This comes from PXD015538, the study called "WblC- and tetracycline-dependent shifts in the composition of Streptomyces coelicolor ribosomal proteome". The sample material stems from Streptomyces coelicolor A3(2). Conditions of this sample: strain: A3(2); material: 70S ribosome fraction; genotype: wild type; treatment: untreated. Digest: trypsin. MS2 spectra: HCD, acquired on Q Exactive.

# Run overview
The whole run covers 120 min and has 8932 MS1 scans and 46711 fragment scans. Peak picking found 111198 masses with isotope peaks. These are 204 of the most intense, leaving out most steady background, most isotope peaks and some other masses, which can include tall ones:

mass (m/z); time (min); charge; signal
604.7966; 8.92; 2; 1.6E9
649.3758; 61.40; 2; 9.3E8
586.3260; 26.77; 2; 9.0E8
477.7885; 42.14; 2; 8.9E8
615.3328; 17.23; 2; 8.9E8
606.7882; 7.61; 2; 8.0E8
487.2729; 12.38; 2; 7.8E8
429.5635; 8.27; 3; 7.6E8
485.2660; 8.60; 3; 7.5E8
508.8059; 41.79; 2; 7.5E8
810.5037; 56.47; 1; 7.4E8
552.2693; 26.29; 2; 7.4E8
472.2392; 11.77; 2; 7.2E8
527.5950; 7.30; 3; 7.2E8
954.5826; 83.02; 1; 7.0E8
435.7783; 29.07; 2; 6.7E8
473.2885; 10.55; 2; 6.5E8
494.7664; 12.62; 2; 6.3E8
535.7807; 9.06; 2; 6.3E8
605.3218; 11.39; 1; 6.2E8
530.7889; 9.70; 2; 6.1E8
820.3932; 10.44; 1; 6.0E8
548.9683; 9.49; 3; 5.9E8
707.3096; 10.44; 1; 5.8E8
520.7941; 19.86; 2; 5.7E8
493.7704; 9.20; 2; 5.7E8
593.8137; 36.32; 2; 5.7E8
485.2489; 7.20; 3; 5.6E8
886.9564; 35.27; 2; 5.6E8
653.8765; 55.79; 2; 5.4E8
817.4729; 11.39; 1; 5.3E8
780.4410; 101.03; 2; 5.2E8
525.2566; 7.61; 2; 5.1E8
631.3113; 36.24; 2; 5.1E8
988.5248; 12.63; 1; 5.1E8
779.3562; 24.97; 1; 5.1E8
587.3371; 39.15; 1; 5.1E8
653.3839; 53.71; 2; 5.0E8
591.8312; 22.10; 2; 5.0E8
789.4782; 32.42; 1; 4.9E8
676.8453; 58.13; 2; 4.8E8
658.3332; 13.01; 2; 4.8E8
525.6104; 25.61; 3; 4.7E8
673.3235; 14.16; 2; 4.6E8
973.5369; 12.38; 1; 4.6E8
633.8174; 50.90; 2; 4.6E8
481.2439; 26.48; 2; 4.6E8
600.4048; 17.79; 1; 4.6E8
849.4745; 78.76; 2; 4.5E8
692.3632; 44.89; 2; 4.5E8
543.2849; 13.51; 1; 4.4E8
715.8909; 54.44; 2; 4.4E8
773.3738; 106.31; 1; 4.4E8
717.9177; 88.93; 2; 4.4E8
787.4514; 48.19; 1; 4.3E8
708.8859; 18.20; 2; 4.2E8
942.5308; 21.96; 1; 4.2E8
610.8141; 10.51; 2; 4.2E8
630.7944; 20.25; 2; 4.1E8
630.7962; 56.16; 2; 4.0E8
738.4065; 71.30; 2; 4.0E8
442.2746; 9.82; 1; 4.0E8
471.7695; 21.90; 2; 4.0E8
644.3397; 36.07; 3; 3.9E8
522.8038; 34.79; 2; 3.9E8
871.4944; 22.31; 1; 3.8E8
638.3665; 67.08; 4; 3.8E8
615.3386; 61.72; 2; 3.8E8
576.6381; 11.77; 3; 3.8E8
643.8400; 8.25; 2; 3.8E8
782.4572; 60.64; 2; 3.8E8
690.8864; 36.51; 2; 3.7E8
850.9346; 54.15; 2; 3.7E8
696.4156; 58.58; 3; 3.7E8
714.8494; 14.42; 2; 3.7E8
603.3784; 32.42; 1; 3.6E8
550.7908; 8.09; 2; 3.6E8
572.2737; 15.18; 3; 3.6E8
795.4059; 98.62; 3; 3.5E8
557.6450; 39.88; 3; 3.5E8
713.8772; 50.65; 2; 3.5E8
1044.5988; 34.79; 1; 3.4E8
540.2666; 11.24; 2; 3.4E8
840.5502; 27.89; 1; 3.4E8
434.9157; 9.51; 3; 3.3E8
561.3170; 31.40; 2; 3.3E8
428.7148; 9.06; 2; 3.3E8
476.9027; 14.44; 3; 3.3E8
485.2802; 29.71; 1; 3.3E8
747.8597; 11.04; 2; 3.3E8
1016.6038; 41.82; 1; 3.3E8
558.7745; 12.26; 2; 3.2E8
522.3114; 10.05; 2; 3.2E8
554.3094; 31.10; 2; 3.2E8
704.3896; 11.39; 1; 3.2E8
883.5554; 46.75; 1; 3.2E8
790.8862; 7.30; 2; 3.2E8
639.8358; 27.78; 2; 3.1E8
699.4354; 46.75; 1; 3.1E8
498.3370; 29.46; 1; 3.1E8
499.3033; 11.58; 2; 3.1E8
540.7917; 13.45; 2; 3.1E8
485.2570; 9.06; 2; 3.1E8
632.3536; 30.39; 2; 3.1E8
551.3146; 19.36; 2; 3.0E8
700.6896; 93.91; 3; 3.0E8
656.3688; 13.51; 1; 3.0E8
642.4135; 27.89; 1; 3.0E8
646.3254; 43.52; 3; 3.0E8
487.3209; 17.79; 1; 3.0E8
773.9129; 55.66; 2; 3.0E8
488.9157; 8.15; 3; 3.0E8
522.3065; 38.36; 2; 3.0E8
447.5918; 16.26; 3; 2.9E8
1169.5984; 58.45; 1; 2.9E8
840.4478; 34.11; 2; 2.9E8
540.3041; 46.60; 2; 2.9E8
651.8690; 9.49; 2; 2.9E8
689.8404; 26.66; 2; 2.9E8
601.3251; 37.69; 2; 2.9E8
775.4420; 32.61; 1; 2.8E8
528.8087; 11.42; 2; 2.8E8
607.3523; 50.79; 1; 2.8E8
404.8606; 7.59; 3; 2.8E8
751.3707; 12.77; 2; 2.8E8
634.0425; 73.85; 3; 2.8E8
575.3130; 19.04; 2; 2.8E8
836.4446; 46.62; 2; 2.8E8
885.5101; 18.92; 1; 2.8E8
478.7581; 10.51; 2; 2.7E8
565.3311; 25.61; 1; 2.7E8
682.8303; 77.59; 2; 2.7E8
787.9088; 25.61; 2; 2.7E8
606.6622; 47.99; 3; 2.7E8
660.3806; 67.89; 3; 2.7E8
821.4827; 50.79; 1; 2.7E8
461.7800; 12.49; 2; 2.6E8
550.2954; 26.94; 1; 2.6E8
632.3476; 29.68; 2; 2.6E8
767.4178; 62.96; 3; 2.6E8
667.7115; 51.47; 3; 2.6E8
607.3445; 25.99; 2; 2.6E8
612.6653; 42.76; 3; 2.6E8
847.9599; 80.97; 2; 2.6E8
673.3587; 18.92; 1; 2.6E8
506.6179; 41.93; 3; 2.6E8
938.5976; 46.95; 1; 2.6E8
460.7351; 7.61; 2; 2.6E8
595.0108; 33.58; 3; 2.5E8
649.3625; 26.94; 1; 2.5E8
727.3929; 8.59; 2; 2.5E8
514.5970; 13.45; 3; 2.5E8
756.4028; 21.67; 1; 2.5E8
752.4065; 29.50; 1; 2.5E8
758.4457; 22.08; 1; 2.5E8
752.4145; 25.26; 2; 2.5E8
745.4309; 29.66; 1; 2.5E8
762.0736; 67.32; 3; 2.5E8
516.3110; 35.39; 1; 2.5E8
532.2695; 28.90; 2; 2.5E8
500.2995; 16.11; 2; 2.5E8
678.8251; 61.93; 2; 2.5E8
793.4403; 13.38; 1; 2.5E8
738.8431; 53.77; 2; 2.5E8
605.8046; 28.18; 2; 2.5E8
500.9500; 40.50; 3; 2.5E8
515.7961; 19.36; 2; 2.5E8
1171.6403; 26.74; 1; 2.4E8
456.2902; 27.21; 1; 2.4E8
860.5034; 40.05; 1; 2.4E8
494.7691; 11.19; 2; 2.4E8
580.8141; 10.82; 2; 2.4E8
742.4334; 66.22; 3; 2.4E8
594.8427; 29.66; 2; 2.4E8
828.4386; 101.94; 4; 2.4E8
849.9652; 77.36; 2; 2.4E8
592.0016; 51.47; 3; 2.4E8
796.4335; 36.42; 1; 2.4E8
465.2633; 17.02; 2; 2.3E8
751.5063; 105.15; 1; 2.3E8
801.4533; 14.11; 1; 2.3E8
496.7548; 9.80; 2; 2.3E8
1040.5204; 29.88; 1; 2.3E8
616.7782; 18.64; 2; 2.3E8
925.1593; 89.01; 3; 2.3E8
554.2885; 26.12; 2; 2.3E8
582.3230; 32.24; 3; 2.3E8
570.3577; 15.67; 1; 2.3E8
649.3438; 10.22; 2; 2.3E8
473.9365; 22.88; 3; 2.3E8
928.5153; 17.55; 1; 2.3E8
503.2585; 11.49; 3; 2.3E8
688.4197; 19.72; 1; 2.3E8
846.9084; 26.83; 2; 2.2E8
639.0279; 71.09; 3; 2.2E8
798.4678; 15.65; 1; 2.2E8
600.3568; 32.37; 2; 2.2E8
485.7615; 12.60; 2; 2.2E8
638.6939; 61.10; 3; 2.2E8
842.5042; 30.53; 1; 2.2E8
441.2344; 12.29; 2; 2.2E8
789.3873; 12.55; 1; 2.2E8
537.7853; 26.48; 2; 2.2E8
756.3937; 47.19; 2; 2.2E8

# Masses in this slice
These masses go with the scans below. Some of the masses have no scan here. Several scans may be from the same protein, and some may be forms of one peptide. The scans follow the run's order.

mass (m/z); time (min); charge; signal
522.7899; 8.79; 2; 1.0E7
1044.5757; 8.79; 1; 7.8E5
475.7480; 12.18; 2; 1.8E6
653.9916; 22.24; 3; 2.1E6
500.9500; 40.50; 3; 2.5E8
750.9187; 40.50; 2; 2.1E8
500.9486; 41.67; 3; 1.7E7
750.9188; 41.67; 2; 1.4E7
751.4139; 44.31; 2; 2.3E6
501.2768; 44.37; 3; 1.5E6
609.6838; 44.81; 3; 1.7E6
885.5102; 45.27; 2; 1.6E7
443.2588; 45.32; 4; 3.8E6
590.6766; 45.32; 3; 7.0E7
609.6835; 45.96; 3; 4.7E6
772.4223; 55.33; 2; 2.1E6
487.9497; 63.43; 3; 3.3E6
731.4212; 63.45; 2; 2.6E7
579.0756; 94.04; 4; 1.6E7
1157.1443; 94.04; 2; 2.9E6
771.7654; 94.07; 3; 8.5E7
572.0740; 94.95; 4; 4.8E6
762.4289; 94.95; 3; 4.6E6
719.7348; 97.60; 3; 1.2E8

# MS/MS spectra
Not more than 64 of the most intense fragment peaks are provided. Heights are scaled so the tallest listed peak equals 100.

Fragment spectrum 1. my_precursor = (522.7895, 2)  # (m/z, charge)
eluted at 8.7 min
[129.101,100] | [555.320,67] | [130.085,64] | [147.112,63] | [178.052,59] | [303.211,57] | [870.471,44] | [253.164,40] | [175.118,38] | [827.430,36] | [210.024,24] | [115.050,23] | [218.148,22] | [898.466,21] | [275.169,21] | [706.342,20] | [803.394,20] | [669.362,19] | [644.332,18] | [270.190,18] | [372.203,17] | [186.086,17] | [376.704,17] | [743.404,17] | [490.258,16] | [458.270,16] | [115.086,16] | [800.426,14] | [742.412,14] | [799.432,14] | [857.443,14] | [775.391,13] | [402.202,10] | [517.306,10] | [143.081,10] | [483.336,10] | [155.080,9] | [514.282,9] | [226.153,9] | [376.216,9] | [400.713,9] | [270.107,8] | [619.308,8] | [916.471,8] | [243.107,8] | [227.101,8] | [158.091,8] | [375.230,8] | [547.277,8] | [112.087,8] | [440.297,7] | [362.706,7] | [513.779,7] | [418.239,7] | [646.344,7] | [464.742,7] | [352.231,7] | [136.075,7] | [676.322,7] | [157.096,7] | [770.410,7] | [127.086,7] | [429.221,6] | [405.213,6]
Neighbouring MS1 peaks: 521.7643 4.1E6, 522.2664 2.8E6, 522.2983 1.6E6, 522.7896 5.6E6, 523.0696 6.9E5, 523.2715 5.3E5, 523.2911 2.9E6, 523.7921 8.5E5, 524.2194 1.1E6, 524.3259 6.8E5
Top hit: LRVADNTGAK (secure)
Protein: Large ribosomal subunit protein uL14 (rplN, Q9L0D0)
Fragment annotation:
129.101: y1-H2O
555.320: b5
130.085: y1-NH3
147.112: y1
870.471: a9
253.164: b2-NH3
827.430: b8
218.148: y2
898.466: b9
275.169: y3
669.362: b6
270.190: b2
376.704: b7-H2O++
490.258: y5
742.412: a7
799.432: a8
775.391: y8
514.282: precursor-H2O++ 13C
376.216: y4
112.087: imm(R-NH3)
440.297: b4
513.779: precursor-H2O++
352.231: b3-NH3
676.322: y7
770.410: b7
405.213: b8-H2O++

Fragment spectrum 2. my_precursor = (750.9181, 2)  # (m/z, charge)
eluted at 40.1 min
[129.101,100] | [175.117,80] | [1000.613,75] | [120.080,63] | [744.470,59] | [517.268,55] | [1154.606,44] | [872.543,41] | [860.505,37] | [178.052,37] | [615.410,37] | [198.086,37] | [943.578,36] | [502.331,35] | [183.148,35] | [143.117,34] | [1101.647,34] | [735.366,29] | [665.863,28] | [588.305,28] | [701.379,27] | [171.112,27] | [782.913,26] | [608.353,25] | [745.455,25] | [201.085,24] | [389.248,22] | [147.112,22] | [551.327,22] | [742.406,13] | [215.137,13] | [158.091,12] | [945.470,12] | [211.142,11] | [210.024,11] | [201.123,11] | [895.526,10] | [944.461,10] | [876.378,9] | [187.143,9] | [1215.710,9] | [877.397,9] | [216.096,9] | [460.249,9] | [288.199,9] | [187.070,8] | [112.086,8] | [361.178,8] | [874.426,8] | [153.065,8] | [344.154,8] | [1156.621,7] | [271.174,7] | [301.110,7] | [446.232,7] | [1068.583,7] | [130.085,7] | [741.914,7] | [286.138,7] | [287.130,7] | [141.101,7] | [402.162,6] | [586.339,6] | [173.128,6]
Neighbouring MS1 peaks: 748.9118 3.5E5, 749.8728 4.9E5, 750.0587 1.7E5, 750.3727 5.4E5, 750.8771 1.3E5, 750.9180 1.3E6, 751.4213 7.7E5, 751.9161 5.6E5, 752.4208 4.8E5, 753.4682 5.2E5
Top hit: VADNTGAKEILTIR (secure)
Protein: Large ribosomal subunit protein uL14 (rplN, Q9L0D0)
Fragment annotation:
175.117: y1
1000.613: y9
744.470: y6
872.543: y7
615.410: y5
943.578: y8
502.331: y4
143.117: a2
1101.647: y10
665.863: y12++
701.379: y13++
171.112: b2
608.353: y11++
389.248: y3
551.327: y10++
742.406: precursor-NH3++
215.137: internal-LT
158.091: y1-NH3
187.143: internal-LT-CO
1215.710: y11
288.199: y2
187.070: internal-AD
112.086: imm(R-NH3)
344.154: internal-NTGA
271.174: y2-NH3
301.110: internal-ADN
741.914: precursor-H2O++
286.138: b3
402.162: internal-ADNT
Apparently also in the isolation window: GSAEPLAEQVAAAER (2+), giving b3 216.096, y4 446.232, y5 517.268, y11 1154.606

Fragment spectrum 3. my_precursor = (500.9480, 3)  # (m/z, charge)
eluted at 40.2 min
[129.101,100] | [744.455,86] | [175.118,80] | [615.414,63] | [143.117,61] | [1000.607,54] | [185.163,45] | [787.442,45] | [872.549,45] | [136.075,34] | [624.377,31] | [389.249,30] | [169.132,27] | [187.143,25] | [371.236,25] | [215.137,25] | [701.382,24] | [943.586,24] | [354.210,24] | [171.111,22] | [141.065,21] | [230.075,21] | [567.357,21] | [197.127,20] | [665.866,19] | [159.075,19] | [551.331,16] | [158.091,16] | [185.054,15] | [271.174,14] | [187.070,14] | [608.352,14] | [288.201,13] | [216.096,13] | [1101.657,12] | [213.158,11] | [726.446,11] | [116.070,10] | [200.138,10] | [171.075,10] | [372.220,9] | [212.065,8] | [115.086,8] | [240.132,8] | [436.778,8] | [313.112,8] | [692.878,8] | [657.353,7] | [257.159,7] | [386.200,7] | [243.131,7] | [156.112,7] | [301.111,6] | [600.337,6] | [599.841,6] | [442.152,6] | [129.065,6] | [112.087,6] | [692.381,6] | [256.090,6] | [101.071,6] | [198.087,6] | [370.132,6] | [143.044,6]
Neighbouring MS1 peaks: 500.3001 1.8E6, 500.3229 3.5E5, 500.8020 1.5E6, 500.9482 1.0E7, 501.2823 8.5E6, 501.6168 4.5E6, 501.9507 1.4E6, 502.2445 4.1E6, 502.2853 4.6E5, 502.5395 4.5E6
Same neutral mass as scan 2, in a different charge state and at about the same time. Recurring here: that scan's y7, y8, y9, y10, y10++, y11++, y12++ and y13++.
Top hit: VADNTGAKEILTIR (secure)
Protein: Large ribosomal subunit protein uL14 (rplN, Q9L0D0)
Fragment annotation:
744.455: y6
175.118: y1
615.414: y5
143.117: a2
1000.607: y9
872.549: y7
389.249: y3
187.143: internal-LT-CO
371.236: y3-H2O
215.137: internal-LT
701.382: y13++
943.586: y8
171.111: b2
141.065: internal-TG-H2O
230.075: internal-DN
197.127: internal-LT-H2O
665.866: y12++
159.075: internal-TG
551.331: y10++
158.091: y1-NH3
271.174: y2-NH3
187.070: internal-AD
608.352: y11++
288.201: y2
216.096: internal-NT
1101.657: y10
726.446: y6-H2O
200.138: internal-AK
372.220: y3-NH3
436.778: y7++
692.878: y13-H2O++ 13C
657.353: y12-NH3++
257.159: internal-GAK
386.200: internal-GAKE
243.131: internal-EI
301.111: internal-ADN
600.337: y11-NH3++ 13C
599.841: y11-NH3++
129.065: internal-GA
112.087: imm(R-NH3)
692.381: y13-H2O++
101.071: internal-GA-CO
198.087: internal-NT-H2O

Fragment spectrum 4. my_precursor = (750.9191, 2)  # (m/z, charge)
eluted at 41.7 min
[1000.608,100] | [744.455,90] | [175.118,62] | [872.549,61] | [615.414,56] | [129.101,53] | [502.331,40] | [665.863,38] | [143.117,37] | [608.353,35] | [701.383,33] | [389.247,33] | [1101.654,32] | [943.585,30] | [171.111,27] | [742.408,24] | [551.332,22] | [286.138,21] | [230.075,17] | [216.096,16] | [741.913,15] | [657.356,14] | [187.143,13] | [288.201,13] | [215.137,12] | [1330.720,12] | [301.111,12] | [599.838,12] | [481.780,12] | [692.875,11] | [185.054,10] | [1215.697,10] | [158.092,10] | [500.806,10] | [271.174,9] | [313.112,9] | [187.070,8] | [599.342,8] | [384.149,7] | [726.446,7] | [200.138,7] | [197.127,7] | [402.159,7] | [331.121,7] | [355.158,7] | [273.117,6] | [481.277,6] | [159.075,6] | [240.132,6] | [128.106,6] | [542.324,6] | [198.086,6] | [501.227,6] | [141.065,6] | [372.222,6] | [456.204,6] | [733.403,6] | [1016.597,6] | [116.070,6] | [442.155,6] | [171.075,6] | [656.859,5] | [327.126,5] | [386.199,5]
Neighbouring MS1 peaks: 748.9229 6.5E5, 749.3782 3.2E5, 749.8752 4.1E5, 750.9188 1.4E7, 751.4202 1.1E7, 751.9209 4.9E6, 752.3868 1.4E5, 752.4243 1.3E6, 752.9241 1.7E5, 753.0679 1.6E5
The same neutral mass as scan 3, at another charge, but 2 min later. Shared peaks include scan 3's y7, y8, y9, y10, y10++, y11++, y12++ and y13++.
Top hit: VADNTGAKEILTIR (secure)
Protein: Large ribosomal subunit protein uL14 (rplN, Q9L0D0)
Fragment annotation:
1000.608: y9
744.455: y6
175.118: y1
872.549: y7
615.414: y5
502.331: y4
665.863: y12++
143.117: a2
608.353: y11++
701.383: y13++
389.247: y3
1101.654: y10
943.585: y8
171.111: b2
742.408: precursor-NH3++
551.332: y10++
286.138: b3
230.075: internal-DN
216.096: internal-NT
741.913: precursor-H2O++
657.356: y12-NH3++
187.143: internal-LT-CO
288.201: y2
215.137: internal-LT
1330.720: y12
301.111: internal-ADN
599.838: y11-NH3++
692.875: y13-NH3++
1215.697: y11
158.092: y1-NH3
500.806: y9++
271.174: y2-NH3
313.112: internal-DNT-H2O
187.070: internal-AD
599.342: y11-H2O++
726.446: y6-H2O
200.138: internal-AK
197.127: internal-LT-H2O
402.159: internal-ADNT
331.121: internal-DNT
273.117: internal-NTG
159.075: internal-TG
542.324: y10-H2O++
198.086: internal-NT-H2O
501.227: b5
141.065: internal-TG-H2O
372.222: y3-NH3
656.859: y12-H2O++
386.199: internal-GAKE

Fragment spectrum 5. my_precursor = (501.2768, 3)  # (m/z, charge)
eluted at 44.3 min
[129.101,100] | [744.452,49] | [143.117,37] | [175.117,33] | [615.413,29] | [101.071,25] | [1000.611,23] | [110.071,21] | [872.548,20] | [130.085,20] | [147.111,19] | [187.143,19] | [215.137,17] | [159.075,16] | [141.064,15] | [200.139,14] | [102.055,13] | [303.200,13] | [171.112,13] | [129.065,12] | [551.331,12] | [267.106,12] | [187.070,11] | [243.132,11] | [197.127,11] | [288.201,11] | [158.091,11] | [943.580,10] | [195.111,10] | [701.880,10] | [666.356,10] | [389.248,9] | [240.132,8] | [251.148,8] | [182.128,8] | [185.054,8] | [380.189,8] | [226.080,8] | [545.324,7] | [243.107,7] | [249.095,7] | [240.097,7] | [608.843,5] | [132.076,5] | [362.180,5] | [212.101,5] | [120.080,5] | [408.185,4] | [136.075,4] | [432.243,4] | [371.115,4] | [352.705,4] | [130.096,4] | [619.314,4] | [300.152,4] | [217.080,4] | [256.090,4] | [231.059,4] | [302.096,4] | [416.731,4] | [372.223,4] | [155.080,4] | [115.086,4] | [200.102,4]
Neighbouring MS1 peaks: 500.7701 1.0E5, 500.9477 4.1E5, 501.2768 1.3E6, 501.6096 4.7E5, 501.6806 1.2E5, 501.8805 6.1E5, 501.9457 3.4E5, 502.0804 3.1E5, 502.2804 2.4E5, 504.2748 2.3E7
Against scan 4, the neutral mass is about 0.98 Da heavier. Shared peaks include that scan's y2, y3, y5, y6, y7, y8, y9 and y10++. Shifted by that mass, divided by the ion's charge: scan 4's y11++ to 608.843, y12++ to 666.356, y13++ to 701.880.
Top hit: VADN(deam)TGAKEILTIR (secure)
Protein: Large ribosomal subunit protein uL14 (rplN, Q9L0D0)
Fragment annotation:
744.452: y6
143.117: a2
175.117: y1
615.413: y5
1000.611: y9
872.548: y7
102.055: imm(E)
171.112: b2
551.331: y10++
288.201: y2
158.091: y1-NH3
943.580: y8
701.880: y13++
666.356: y12++
389.248: y3
608.843: y11++
302.096: internal-ADN(deam)
372.223: y3-NH3

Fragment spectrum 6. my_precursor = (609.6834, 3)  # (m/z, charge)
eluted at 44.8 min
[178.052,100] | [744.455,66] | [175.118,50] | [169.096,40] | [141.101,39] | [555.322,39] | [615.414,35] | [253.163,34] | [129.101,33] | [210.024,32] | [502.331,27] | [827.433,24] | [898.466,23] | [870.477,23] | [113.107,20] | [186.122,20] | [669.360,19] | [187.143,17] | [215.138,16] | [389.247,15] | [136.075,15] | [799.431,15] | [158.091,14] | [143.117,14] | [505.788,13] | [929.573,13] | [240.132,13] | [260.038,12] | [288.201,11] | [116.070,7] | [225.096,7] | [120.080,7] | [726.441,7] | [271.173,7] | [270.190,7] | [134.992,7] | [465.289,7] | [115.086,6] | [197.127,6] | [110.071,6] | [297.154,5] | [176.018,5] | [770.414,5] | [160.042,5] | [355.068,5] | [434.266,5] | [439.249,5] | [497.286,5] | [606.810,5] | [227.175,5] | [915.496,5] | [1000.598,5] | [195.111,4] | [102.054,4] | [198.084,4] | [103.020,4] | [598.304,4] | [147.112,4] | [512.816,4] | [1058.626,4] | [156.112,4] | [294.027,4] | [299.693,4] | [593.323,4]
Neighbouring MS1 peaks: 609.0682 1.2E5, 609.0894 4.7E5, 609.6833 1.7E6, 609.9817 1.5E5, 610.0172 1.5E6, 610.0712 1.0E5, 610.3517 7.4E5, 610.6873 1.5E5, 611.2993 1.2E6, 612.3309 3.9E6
Against scan 4, this peptide measures about 326.20 Da heavier. Shared peaks include that scan's y1, y2, y3, y4, y5 and y6. Moved by the same mass: that scan's b5 to 827.433 (b8 here).
Top hit: LRVADNTGAK(cam)EILTIR (probable)
Protein: Large ribosomal subunit protein uL14 (rplN, Q9L0D0)
Fragment annotation:
744.455: y6
175.118: y1
555.322: b5
615.414: y5
253.163: b2-NH3
502.331: y4
827.433: b8
898.466: b9
870.477: a9
186.122: y3-H2O++
669.360: b6
187.143: internal-LT-CO
215.138: internal-LT
389.247: y3
799.431: a8
158.091: y1-NH3
929.573: y7
288.201: y2
726.441: y6-H2O
271.173: y2-NH3
270.190: b2
465.289: y7++
197.127: internal-LT-H2O
770.414: b7
606.810: b11++
227.175: internal-IL
1000.598: y8
102.054: imm(E)
598.304: b11-NH3++
299.693: y5-NH3++

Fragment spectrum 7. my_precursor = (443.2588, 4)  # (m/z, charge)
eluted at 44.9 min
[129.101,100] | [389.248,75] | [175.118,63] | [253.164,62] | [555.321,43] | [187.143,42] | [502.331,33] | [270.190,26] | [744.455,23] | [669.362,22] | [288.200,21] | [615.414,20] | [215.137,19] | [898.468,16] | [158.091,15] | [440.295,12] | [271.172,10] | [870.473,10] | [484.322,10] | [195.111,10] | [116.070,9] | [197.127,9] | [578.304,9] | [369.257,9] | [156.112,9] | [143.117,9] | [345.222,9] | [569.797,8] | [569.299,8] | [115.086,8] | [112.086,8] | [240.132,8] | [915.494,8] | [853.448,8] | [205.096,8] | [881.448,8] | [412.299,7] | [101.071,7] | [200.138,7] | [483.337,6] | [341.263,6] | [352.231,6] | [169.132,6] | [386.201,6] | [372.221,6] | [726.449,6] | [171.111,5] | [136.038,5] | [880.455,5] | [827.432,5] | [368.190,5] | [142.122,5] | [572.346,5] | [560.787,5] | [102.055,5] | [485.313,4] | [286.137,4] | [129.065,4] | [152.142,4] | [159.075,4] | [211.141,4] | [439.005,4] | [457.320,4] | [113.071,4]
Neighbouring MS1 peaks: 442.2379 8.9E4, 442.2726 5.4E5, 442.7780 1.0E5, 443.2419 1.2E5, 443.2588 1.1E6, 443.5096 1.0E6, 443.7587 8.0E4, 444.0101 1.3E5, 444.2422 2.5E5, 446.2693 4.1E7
Compared with scan 6, the neutral mass is about 57.02 Da lighter. Recurring here: scan 6's b8, b9, y1, y2, y3, y4, y5 and y6. Shifted by that mass, divided by the ion's charge: that scan's b11++ to 578.304.
Top hit: LRVADNTGAKEILTIR (secure)
Protein: Large ribosomal subunit protein uL14 (rplN, Q9L0D0)
Fragment annotation:
389.248: y3
175.118: y1
253.164: b2-NH3
555.321: b5
187.143: internal-LT-CO
502.331: y4
270.190: b2
744.455: y6
669.362: b6
288.200: y2
615.414: y5
215.137: internal-LT
898.468: b9
158.091: y1-NH3
440.295: b4
271.172: y2-NH3
870.473: a9
484.322: y4-H2O
197.127: internal-LT-H2O
578.304: b11++
369.257: b3
143.117: internal-VA-CO
569.797: b11-NH3++
569.299: b11-H2O++
112.086: imm(R-NH3)
881.448: b9-NH3
412.299: a4
101.071: internal-GA-CO
200.138: internal-AK
341.263: a3
352.231: b3-NH3
386.201: internal-GAKE
372.221: y3-NH3
726.449: y6-H2O
171.111: internal-VA
880.455: b9-H2O
827.432: b8
102.055: imm(E)
286.137: internal-VAD
129.065: internal-GA
159.075: internal-TG
439.005: precursor-NH3++++

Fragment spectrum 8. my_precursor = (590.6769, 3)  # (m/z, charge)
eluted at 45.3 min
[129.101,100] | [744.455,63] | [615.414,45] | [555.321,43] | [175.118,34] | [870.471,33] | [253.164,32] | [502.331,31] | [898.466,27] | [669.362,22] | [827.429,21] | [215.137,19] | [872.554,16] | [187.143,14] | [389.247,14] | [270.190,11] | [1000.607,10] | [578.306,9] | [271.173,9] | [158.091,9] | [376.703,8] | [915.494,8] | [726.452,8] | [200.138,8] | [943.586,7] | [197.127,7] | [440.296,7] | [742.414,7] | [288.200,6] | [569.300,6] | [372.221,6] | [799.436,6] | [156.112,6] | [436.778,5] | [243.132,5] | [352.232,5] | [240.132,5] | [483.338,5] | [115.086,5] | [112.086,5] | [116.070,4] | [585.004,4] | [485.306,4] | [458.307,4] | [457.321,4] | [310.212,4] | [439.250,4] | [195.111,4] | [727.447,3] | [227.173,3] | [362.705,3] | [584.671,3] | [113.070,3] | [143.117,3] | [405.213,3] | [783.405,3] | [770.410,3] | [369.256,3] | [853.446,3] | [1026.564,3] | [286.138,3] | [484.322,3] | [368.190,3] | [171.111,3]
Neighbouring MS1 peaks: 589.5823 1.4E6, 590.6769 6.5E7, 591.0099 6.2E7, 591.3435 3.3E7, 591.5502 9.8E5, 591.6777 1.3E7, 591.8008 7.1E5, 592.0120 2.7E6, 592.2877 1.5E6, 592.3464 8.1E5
Same neutral mass as scan 7, in a different charge state and at about the same time. Recurring here: that scan's b9, b11++, y1, y2, y3, y4, y5 and y6.
Top hit: LRVADNTGAKEILTIR (secure)
Protein: Large ribosomal subunit protein uL14 (rplN, Q9L0D0)
Fragment annotation:
744.455: y6
615.414: y5
555.321: b5
175.118: y1
870.471: a9
253.164: b2-NH3
502.331: y4
898.466: b9
669.362: b6
827.429: b8
215.137: internal-LT
872.554: y7
187.143: internal-LT-CO
389.247: y3
270.190: b2
1000.607: y9
578.306: b11++
271.173: y2-NH3
158.091: y1-NH3
376.703: b7-H2O++
726.452: y6-H2O
200.138: internal-AK
943.586: y8
197.127: internal-LT-H2O
440.296: b4
742.414: a7
288.200: y2
569.300: b11-H2O++
372.221: y3-NH3
799.436: a8
436.778: y7++
243.132: internal-EI
352.232: b3-NH3
112.086: imm(R-NH3)
585.004: precursor-NH3+++
485.306: y4-NH3
227.173: internal-IL
584.671: precursor-H2O+++
143.117: internal-VA-CO
405.213: b8-H2O++
770.410: b7
369.256: b3
1026.564: b10
286.138: internal-VAD
484.322: y4-H2O
171.111: internal-VA

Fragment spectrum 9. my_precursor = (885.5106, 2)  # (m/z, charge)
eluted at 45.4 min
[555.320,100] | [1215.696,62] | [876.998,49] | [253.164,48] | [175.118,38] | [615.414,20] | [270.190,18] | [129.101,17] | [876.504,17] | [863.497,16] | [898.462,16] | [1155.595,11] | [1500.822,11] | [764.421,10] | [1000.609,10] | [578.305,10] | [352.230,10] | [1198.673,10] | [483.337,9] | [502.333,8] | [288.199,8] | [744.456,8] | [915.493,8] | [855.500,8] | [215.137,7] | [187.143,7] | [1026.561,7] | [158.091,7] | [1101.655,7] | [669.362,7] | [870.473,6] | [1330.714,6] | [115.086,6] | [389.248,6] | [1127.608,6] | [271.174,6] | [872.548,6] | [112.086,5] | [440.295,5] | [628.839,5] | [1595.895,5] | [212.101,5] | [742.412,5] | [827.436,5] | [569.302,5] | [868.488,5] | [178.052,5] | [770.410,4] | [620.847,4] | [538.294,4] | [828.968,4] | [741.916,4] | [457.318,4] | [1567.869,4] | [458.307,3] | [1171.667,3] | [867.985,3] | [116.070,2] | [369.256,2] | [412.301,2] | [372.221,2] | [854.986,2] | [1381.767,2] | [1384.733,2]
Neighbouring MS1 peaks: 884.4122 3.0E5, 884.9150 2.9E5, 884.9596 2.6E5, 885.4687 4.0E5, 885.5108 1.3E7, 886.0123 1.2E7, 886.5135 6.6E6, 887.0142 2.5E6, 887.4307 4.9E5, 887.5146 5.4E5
The same neutral mass as scan 7, at another charge and at about the same time. Shared peaks include that scan's b9, b11++, y1, y2, y3, y4, y5 and y6.
Top hit: LRVADNTGAKEILTIR (secure)
Protein: Large ribosomal subunit protein uL14 (rplN, Q9L0D0)
Fragment annotation:
555.320: b5
1215.696: y11
876.998: precursor-NH3++
253.164: b2-NH3
175.118: y1
615.414: y5
270.190: b2
876.504: precursor-H2O++
898.462: b9
1155.595: b11
1500.822: y14
1000.609: y9
578.305: b11++
352.230: b3-NH3
1198.673: y11-NH3
502.333: y4
288.199: y2
744.456: y6
215.137: internal-LT
187.143: internal-LT-CO
1026.561: b10
158.091: y1-NH3
1101.655: y10
669.362: b6
870.473: a9
1330.714: y12
389.248: y3
1127.608: a11
271.174: y2-NH3
872.548: y7
112.086: imm(R-NH3)
440.295: b4
1595.895: b15
742.412: y14-NH3++
827.436: b8
569.302: b11-H2O++
770.410: b7
538.294: b5-NH3
828.968: y15++
741.916: b14++
369.256: b3
412.301: a4
372.221: y3-NH3
1381.767: b13
1384.733: y13-NH3

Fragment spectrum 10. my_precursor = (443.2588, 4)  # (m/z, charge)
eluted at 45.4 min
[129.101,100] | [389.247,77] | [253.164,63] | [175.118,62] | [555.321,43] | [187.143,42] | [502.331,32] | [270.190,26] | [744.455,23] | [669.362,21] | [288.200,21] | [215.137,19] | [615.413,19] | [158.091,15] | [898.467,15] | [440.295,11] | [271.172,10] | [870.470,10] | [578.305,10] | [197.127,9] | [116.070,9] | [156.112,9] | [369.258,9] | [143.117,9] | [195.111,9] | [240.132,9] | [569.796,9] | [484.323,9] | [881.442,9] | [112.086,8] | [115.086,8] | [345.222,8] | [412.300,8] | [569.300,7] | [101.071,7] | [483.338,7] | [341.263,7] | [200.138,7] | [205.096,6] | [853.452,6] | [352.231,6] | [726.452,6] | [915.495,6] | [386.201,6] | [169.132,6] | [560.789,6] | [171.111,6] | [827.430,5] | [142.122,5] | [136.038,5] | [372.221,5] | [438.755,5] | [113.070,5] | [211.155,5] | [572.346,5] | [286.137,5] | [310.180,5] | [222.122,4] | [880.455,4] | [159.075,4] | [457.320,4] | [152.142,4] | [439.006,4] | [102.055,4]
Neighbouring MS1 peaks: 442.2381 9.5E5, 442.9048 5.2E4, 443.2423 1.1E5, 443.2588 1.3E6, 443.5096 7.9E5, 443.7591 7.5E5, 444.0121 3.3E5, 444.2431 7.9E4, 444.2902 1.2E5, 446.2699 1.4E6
The same precursor as scan 7. Shared peaks include that scan's b9, b11++, y1, y2, y3, y4, y5 and y6.
Top hit: LRVADNTGAKEILTIR (secure)
Protein: Large ribosomal subunit protein uL14 (rplN, Q9L0D0)
Fragment annotation:
389.247: y3
253.164: b2-NH3
175.118: y1
555.321: b5
187.143: internal-LT-CO
502.331: y4
270.190: b2
744.455: y6
669.362: b6
288.200: y2
215.137: internal-LT
615.413: y5
158.091: y1-NH3
898.467: b9
440.295: b4
271.172: y2-NH3
870.470: a9
578.305: b11++
197.127: internal-LT-H2O
369.258: b3
143.117: internal-VA-CO
569.796: b11-NH3++
484.323: y4-H2O
881.442: b9-NH3
112.086: imm(R-NH3)
412.300: a4
569.300: b11-H2O++
341.263: a3
200.138: internal-AK
352.231: b3-NH3
726.452: y6-H2O
386.201: internal-GAKE
171.111: internal-VA
827.430: b8
372.221: y3-NH3
438.755: precursor-H2O++++
286.137: internal-VAD
880.455: b9-H2O
159.075: internal-TG
439.006: precursor-H2O++++ 13C
102.055: imm(E)

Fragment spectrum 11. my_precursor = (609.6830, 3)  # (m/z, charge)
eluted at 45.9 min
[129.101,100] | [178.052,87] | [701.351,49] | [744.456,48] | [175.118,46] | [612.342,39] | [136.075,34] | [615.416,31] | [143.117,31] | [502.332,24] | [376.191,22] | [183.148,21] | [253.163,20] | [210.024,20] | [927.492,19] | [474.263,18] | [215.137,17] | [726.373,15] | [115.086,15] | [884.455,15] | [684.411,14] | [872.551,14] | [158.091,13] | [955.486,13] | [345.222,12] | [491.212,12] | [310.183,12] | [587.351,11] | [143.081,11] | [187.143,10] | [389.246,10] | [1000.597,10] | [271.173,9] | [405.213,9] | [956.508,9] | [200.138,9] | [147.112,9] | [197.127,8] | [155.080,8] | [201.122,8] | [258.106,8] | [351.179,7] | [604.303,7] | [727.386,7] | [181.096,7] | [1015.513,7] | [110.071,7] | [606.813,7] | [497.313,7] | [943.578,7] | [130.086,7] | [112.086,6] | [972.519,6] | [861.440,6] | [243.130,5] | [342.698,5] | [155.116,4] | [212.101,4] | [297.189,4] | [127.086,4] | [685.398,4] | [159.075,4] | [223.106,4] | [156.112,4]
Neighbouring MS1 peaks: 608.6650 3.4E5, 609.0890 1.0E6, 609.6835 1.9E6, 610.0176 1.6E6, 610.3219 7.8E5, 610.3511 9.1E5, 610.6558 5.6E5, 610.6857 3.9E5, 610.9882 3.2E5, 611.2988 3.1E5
Same precursor as scan 6. A modification may sit on another residue here, which would move the fragments between the two sites. Recurring here: that scan's b11++, y1, y3, y4, y5 and y6.
Top hit: (cam)-LRVADNTGAKEILTIR (favoured)
Protein: Large ribosomal subunit protein uL14 (rplN, Q9L0D0), if the peptide is right
Fragment annotation:
744.456: y6
175.118: y1
612.342: b5
615.416: y5
143.117: a1
502.332: y4
927.492: a9
726.373: b6
884.455: b8
872.551: y7
158.091: y1-NH3
955.486: b9
310.183: b2-NH3
389.246: y3
1000.597: y9
271.173: y2-NH3
405.213: b7-H2O++
606.813: b11++
497.313: b4
943.578: y8
112.086: imm(R-NH3)

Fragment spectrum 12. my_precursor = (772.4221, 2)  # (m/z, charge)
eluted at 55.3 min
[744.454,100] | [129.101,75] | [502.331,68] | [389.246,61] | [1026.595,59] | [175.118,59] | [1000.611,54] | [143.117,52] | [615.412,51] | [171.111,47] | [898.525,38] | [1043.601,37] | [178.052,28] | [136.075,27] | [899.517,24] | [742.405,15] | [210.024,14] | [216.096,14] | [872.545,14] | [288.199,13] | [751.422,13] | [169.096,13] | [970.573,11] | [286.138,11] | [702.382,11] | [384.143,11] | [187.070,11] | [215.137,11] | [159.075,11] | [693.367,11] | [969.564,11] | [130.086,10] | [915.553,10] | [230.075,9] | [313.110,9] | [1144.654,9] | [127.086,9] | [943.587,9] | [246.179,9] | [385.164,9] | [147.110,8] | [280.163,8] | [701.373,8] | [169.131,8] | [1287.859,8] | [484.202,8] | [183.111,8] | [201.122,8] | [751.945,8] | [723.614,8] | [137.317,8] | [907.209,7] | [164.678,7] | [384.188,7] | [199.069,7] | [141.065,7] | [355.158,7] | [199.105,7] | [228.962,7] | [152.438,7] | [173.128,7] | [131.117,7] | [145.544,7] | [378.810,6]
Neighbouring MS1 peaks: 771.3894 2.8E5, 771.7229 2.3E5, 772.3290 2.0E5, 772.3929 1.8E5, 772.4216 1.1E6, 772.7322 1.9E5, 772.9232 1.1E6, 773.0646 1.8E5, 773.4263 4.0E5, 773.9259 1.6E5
Compared with scan 4, this peptide measures about 43.01 Da heavier. Recurring here: that scan's b2, b3, y1, y2, y3, y4, y5 and y6. Shifted by that mass: scan 4's y7 to 915.553, y9 to 1043.601, y10 to 1144.654.
Top hit: VADNTGAK(carb)EILTIR (probable)
Protein: Large ribosomal subunit protein uL14 (rplN, Q9L0D0)
Fragment annotation:
744.454: y6
502.331: y4
389.246: y3
1026.595: y9-NH3
175.118: y1
143.117: a2
615.412: y5
171.111: b2
898.525: y7-NH3
1043.601: y9
216.096: internal-NT
288.199: y2
970.573: y8-NH3 13C
286.138: b3
187.070: internal-AD
215.137: internal-LT
159.075: internal-TG
969.564: y8-NH3
915.553: y7
230.075: internal-DN
1144.654: y10
484.202: b5-NH3
141.065: internal-TG-H2O

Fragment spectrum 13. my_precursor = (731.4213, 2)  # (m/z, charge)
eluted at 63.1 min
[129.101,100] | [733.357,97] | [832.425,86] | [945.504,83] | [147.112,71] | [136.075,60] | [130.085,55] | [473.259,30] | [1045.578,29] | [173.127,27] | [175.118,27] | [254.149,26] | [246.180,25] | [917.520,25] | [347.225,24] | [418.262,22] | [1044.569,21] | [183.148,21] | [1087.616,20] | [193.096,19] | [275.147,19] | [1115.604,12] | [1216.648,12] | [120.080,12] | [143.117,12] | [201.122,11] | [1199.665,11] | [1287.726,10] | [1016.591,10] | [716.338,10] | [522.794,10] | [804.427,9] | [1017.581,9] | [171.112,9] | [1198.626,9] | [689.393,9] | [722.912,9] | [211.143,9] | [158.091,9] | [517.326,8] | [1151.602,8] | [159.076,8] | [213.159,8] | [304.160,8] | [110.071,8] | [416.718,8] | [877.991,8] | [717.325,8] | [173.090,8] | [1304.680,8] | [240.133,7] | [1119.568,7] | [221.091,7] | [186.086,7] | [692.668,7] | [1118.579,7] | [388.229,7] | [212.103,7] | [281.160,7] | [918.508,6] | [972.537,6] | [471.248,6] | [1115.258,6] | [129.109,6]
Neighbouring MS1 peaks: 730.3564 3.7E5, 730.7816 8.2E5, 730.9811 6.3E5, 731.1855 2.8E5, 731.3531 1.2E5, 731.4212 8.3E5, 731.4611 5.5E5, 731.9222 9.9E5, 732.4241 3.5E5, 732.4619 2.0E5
Top hit: RYAGIGDVIVATVK (secure)
Protein: Large ribosomal subunit protein uL14 (rplN, Q9L0D0)
Fragment annotation:
129.101: y1-H2O
733.357: b7
832.425: b8
945.504: b9
147.112: y1
136.075: imm(Y)
130.085: y1-NH3
473.259: b9++
173.127: internal-TV-CO
246.180: y2
347.225: y3
418.262: y4
1044.569: b10
1087.616: a11
1115.604: b11
1216.648: b12
143.117: internal-GI-CO
201.122: internal-TV
1199.665: b12-NH3
1287.726: y13-H2O
716.338: b7-NH3
522.794: b10++
804.427: a8
171.112: internal-GI
1198.626: b12-H2O
722.912: precursor-NH3++
517.326: y5
213.159: internal-VI
416.718: b8++
173.090: internal-AT

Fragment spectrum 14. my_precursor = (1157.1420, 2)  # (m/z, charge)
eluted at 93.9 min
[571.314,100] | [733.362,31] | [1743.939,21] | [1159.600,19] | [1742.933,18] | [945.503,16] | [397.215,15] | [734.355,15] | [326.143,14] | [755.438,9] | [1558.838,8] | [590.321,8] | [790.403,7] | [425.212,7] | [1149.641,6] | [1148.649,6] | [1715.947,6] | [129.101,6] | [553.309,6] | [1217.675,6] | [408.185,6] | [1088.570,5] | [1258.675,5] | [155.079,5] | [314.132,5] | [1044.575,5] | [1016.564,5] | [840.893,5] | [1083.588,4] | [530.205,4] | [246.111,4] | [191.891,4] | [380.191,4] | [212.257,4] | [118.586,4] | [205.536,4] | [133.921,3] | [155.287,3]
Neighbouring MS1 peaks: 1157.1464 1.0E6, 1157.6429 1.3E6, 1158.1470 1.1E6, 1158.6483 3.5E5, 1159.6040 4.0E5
Against scan 13, the neutral mass is about 851.44 Da heavier. The peaks in common include that scan's b7, b9 and b10.
Top hit: RYAGIGDVIVATVKDAIPGGNVK (uncertain)
Protein: Large ribosomal subunit protein uL14 (rplN, Q9L0D0), if the peptide is right
Fragment annotation:
571.314: y6
733.362: b7
1743.939: b17 13C
1742.933: b17
945.503: b9
326.143: internal-PGGN
755.438: y8
1558.838: b15
425.212: internal-PGGNV
1148.649: precursor-NH3++
129.101: y1-H2O
155.079: internal-PG
1044.575: b10

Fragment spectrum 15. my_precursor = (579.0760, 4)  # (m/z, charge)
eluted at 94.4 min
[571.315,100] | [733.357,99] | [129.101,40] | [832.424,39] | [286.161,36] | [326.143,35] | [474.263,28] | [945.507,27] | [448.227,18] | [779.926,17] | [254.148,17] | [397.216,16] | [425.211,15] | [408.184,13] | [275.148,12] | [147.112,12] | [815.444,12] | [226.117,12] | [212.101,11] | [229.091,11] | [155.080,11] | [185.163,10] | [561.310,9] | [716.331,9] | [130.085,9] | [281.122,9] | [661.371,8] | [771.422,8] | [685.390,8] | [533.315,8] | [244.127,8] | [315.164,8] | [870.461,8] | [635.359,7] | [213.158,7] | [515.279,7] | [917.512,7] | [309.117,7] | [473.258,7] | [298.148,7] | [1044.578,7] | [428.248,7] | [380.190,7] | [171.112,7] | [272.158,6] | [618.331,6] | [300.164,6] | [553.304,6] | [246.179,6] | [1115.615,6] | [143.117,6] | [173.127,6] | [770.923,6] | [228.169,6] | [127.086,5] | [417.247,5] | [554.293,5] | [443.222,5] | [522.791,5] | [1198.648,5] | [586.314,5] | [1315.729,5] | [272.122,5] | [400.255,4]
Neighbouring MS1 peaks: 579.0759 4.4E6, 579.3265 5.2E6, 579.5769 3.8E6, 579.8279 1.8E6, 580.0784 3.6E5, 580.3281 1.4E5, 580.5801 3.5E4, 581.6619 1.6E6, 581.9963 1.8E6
Relative to scan 13, the neutral mass is about 851.45 Da heavier. Shared peaks include scan 13's b8, b9, b9++, b10, b10++, b11, y1 and y2.
Top hit: RYAGIGDVIVATVKDAIPGGNVK (secure)
Protein: Large ribosomal subunit protein uL14 (rplN, Q9L0D0)
Fragment annotation:
571.315: y6
733.357: b7
129.101: y1-H2O
832.424: b8
286.161: y6++
326.143: internal-PGGN
474.263: y5
945.507: b9
448.227: b4
779.926: b15++
254.148: internal-VAT-H2O
425.211: internal-PGGNV
147.112: y1
815.444: b16++
212.101: internal-PGG
229.091: internal-GGN
155.080: internal-PG
185.163: internal-VI-CO
561.310: b5
716.331: b7-NH3
130.085: y1-NH3
771.422: b15-H2O++ 13C
533.315: a5
244.127: internal-KD
315.164: internal-KDA
870.461: y9
635.359: y13++
213.158: internal-VI
917.512: a9
473.258: b9++
1044.578: b10
428.248: internal-KDAI
171.112: internal-GI
272.158: internal-VAT
618.331: b6
246.179: y2
1115.615: b11
143.117: internal-GI-CO
770.923: b15-H2O++
228.169: y2-H2O
127.086: internal-PG-CO
417.247: y4
554.293: y6-NH3
522.791: b10++
1198.648: b12-H2O
1315.729: b13
272.122: internal-GDV
400.255: internal-ATVK

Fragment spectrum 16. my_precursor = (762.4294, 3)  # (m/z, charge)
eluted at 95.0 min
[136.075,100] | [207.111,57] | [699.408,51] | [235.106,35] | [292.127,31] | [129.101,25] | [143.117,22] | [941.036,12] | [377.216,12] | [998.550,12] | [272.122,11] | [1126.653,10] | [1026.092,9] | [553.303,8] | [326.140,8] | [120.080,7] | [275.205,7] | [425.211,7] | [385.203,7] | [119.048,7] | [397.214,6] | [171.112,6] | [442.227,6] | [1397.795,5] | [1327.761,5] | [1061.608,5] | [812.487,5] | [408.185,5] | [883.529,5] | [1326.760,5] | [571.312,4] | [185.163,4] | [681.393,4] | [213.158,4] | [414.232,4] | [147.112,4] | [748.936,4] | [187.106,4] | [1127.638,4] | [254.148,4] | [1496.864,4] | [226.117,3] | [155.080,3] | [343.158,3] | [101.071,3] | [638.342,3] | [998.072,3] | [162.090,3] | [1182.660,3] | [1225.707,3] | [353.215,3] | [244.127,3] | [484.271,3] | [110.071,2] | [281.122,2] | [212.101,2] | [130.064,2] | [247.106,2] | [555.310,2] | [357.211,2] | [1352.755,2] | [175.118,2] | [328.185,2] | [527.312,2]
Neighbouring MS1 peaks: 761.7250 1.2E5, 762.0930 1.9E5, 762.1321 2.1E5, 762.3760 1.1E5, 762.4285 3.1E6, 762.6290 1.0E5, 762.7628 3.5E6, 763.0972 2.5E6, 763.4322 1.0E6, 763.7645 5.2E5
Top hit: YAGIGDVIVATVKDAIPGGNVKK (secure)
Protein: Large ribosomal subunit protein uL14 (rplN, Q9L0D0)
Fragment annotation:
136.075: imm(Y)
207.111: a2
699.408: y7
235.106: b2
292.127: b3
129.101: y1-H2O
143.117: internal-GI-CO
941.036: y19++
998.550: y10
272.122: internal-GDV
1126.653: y11
1026.092: y21++
553.303: internal-PGGNVK
326.140: internal-PGGN
275.205: y2
425.211: internal-PGGNV
385.203: internal-IGDV
171.112: internal-GI
1397.795: y14
1327.761: y13 13C
1061.608: y22++
812.487: y8
883.529: y9
1326.760: y13
185.163: internal-VI-CO
213.158: internal-VI
414.232: internal-VKDA
147.112: y1
748.936: y15++
1496.864: y15
155.080: internal-PG
343.158: internal-GIGD
1225.707: y12
244.127: internal-KD
212.101: internal-PGG
555.310: y11-NH3++
328.185: internal-DVI

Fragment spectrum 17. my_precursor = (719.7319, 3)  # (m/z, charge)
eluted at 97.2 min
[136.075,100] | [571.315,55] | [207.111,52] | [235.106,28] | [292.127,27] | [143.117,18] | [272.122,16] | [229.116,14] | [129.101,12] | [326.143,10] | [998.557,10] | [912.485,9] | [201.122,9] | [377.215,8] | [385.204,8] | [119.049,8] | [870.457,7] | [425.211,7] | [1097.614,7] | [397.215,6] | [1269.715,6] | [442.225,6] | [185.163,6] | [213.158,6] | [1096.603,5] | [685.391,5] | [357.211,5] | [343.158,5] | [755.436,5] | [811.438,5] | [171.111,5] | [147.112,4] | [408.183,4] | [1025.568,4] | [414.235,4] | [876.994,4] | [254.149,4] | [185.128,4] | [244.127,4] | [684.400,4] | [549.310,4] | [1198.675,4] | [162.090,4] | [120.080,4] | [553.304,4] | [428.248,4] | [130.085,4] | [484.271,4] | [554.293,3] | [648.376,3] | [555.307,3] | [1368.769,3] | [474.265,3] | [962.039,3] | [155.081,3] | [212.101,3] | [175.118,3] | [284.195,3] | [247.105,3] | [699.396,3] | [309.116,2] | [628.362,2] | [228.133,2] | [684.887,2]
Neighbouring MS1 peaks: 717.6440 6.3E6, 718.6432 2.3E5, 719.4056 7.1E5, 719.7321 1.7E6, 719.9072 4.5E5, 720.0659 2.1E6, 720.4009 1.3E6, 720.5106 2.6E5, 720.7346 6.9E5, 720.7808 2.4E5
Compared with scan 16, the neutral mass is about 128.09 Da lighter. Shared peaks include that scan's b2, b3 and y1. Shifted by that mass: scan 16's y7 to 571.315 (y6 here), y8 to 684.400 (y7 here), y9 to 755.436 (y8 here), y10 to 870.457 (y9 here), y11 to 998.557 (y10 here).
Top hit: YAGIGDVIVATVKDAIPGGNVK (secure)
Protein: Large ribosomal subunit protein uL14 (rplN, Q9L0D0)
Fragment annotation:
136.075: imm(Y)
571.315: y6
207.111: a2
235.106: b2
292.127: b3
143.117: internal-GI-CO
272.122: internal-GDV
129.101: y1-H2O
326.143: internal-PGGN
998.557: y10
201.122: internal-TV
385.204: internal-IGDV
870.457: y9
425.211: internal-PGGNV
1097.614: y11
1269.715: y13
185.163: internal-VI-CO
213.158: internal-VI
343.158: internal-GIGD
755.436: y8
171.111: internal-GI
147.112: y1
414.235: internal-VKDA
876.994: y18++
185.128: internal-AI
244.127: internal-KD
684.400: y7
549.310: y11++
1198.675: y12
428.248: internal-KDAI
130.085: y1-NH3
554.293: y6-NH3
1368.769: y14
474.265: y5
962.039: y20++
155.081: internal-PG
212.101: internal-PGG
284.195: internal-IVA
228.133: internal-GIG
684.887: y14++

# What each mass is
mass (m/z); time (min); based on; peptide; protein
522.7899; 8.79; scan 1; LRVADNTGAK; rplN
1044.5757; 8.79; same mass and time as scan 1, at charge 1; LRVADNTGAK; rplN
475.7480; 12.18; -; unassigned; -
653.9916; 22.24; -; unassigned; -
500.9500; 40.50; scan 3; VADNTGAKEILTIR; rplN
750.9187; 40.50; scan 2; VADNTGAKEILTIR; rplN
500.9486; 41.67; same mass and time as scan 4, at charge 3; VADNTGAKEILTIR; rplN
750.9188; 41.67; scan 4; VADNTGAKEILTIR; rplN
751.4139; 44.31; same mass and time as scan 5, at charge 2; VADN(deam)TGAKEILTIR; rplN
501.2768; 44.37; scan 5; VADN(deam)TGAKEILTIR; rplN
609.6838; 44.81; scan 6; LRVADNTGAK(cam)EILTIR; rplN
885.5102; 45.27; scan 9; LRVADNTGAKEILTIR; rplN
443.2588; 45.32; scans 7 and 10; LRVADNTGAKEILTIR; rplN
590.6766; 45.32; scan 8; LRVADNTGAKEILTIR; rplN
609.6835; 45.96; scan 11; (cam)-LRVADNTGAKEILTIR (uncertain); rplN, if the peptide is right
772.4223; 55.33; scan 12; VADNTGAK(carb)EILTIR; rplN
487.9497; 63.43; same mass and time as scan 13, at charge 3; RYAGIGDVIVATVK; rplN
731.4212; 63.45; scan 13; RYAGIGDVIVATVK; rplN
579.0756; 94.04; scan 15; RYAGIGDVIVATVKDAIPGGNVK; rplN
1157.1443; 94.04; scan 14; RYAGIGDVIVATVKDAIPGGNVK (uncertain); rplN, if the peptide is right
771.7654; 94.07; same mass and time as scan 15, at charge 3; RYAGIGDVIVATVKDAIPGGNVK; rplN
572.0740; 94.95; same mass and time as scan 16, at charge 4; YAGIGDVIVATVKDAIPGGNVKK; rplN
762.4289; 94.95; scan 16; YAGIGDVIVATVKDAIPGGNVKK; rplN
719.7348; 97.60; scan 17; YAGIGDVIVATVKDAIPGGNVK; rplN

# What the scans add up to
- Scans 1, 2, 3, 4, 5, 6, 7, 8, 9, 10, 12, 13, 15, 16 and 17: 7 peptides of Large ribosomal subunit protein uL14 (rplN, Q9L0D0). These scans cover residues 8-23 and 31-54 of its 122 residues. Scans 11 and 14 may belong here too.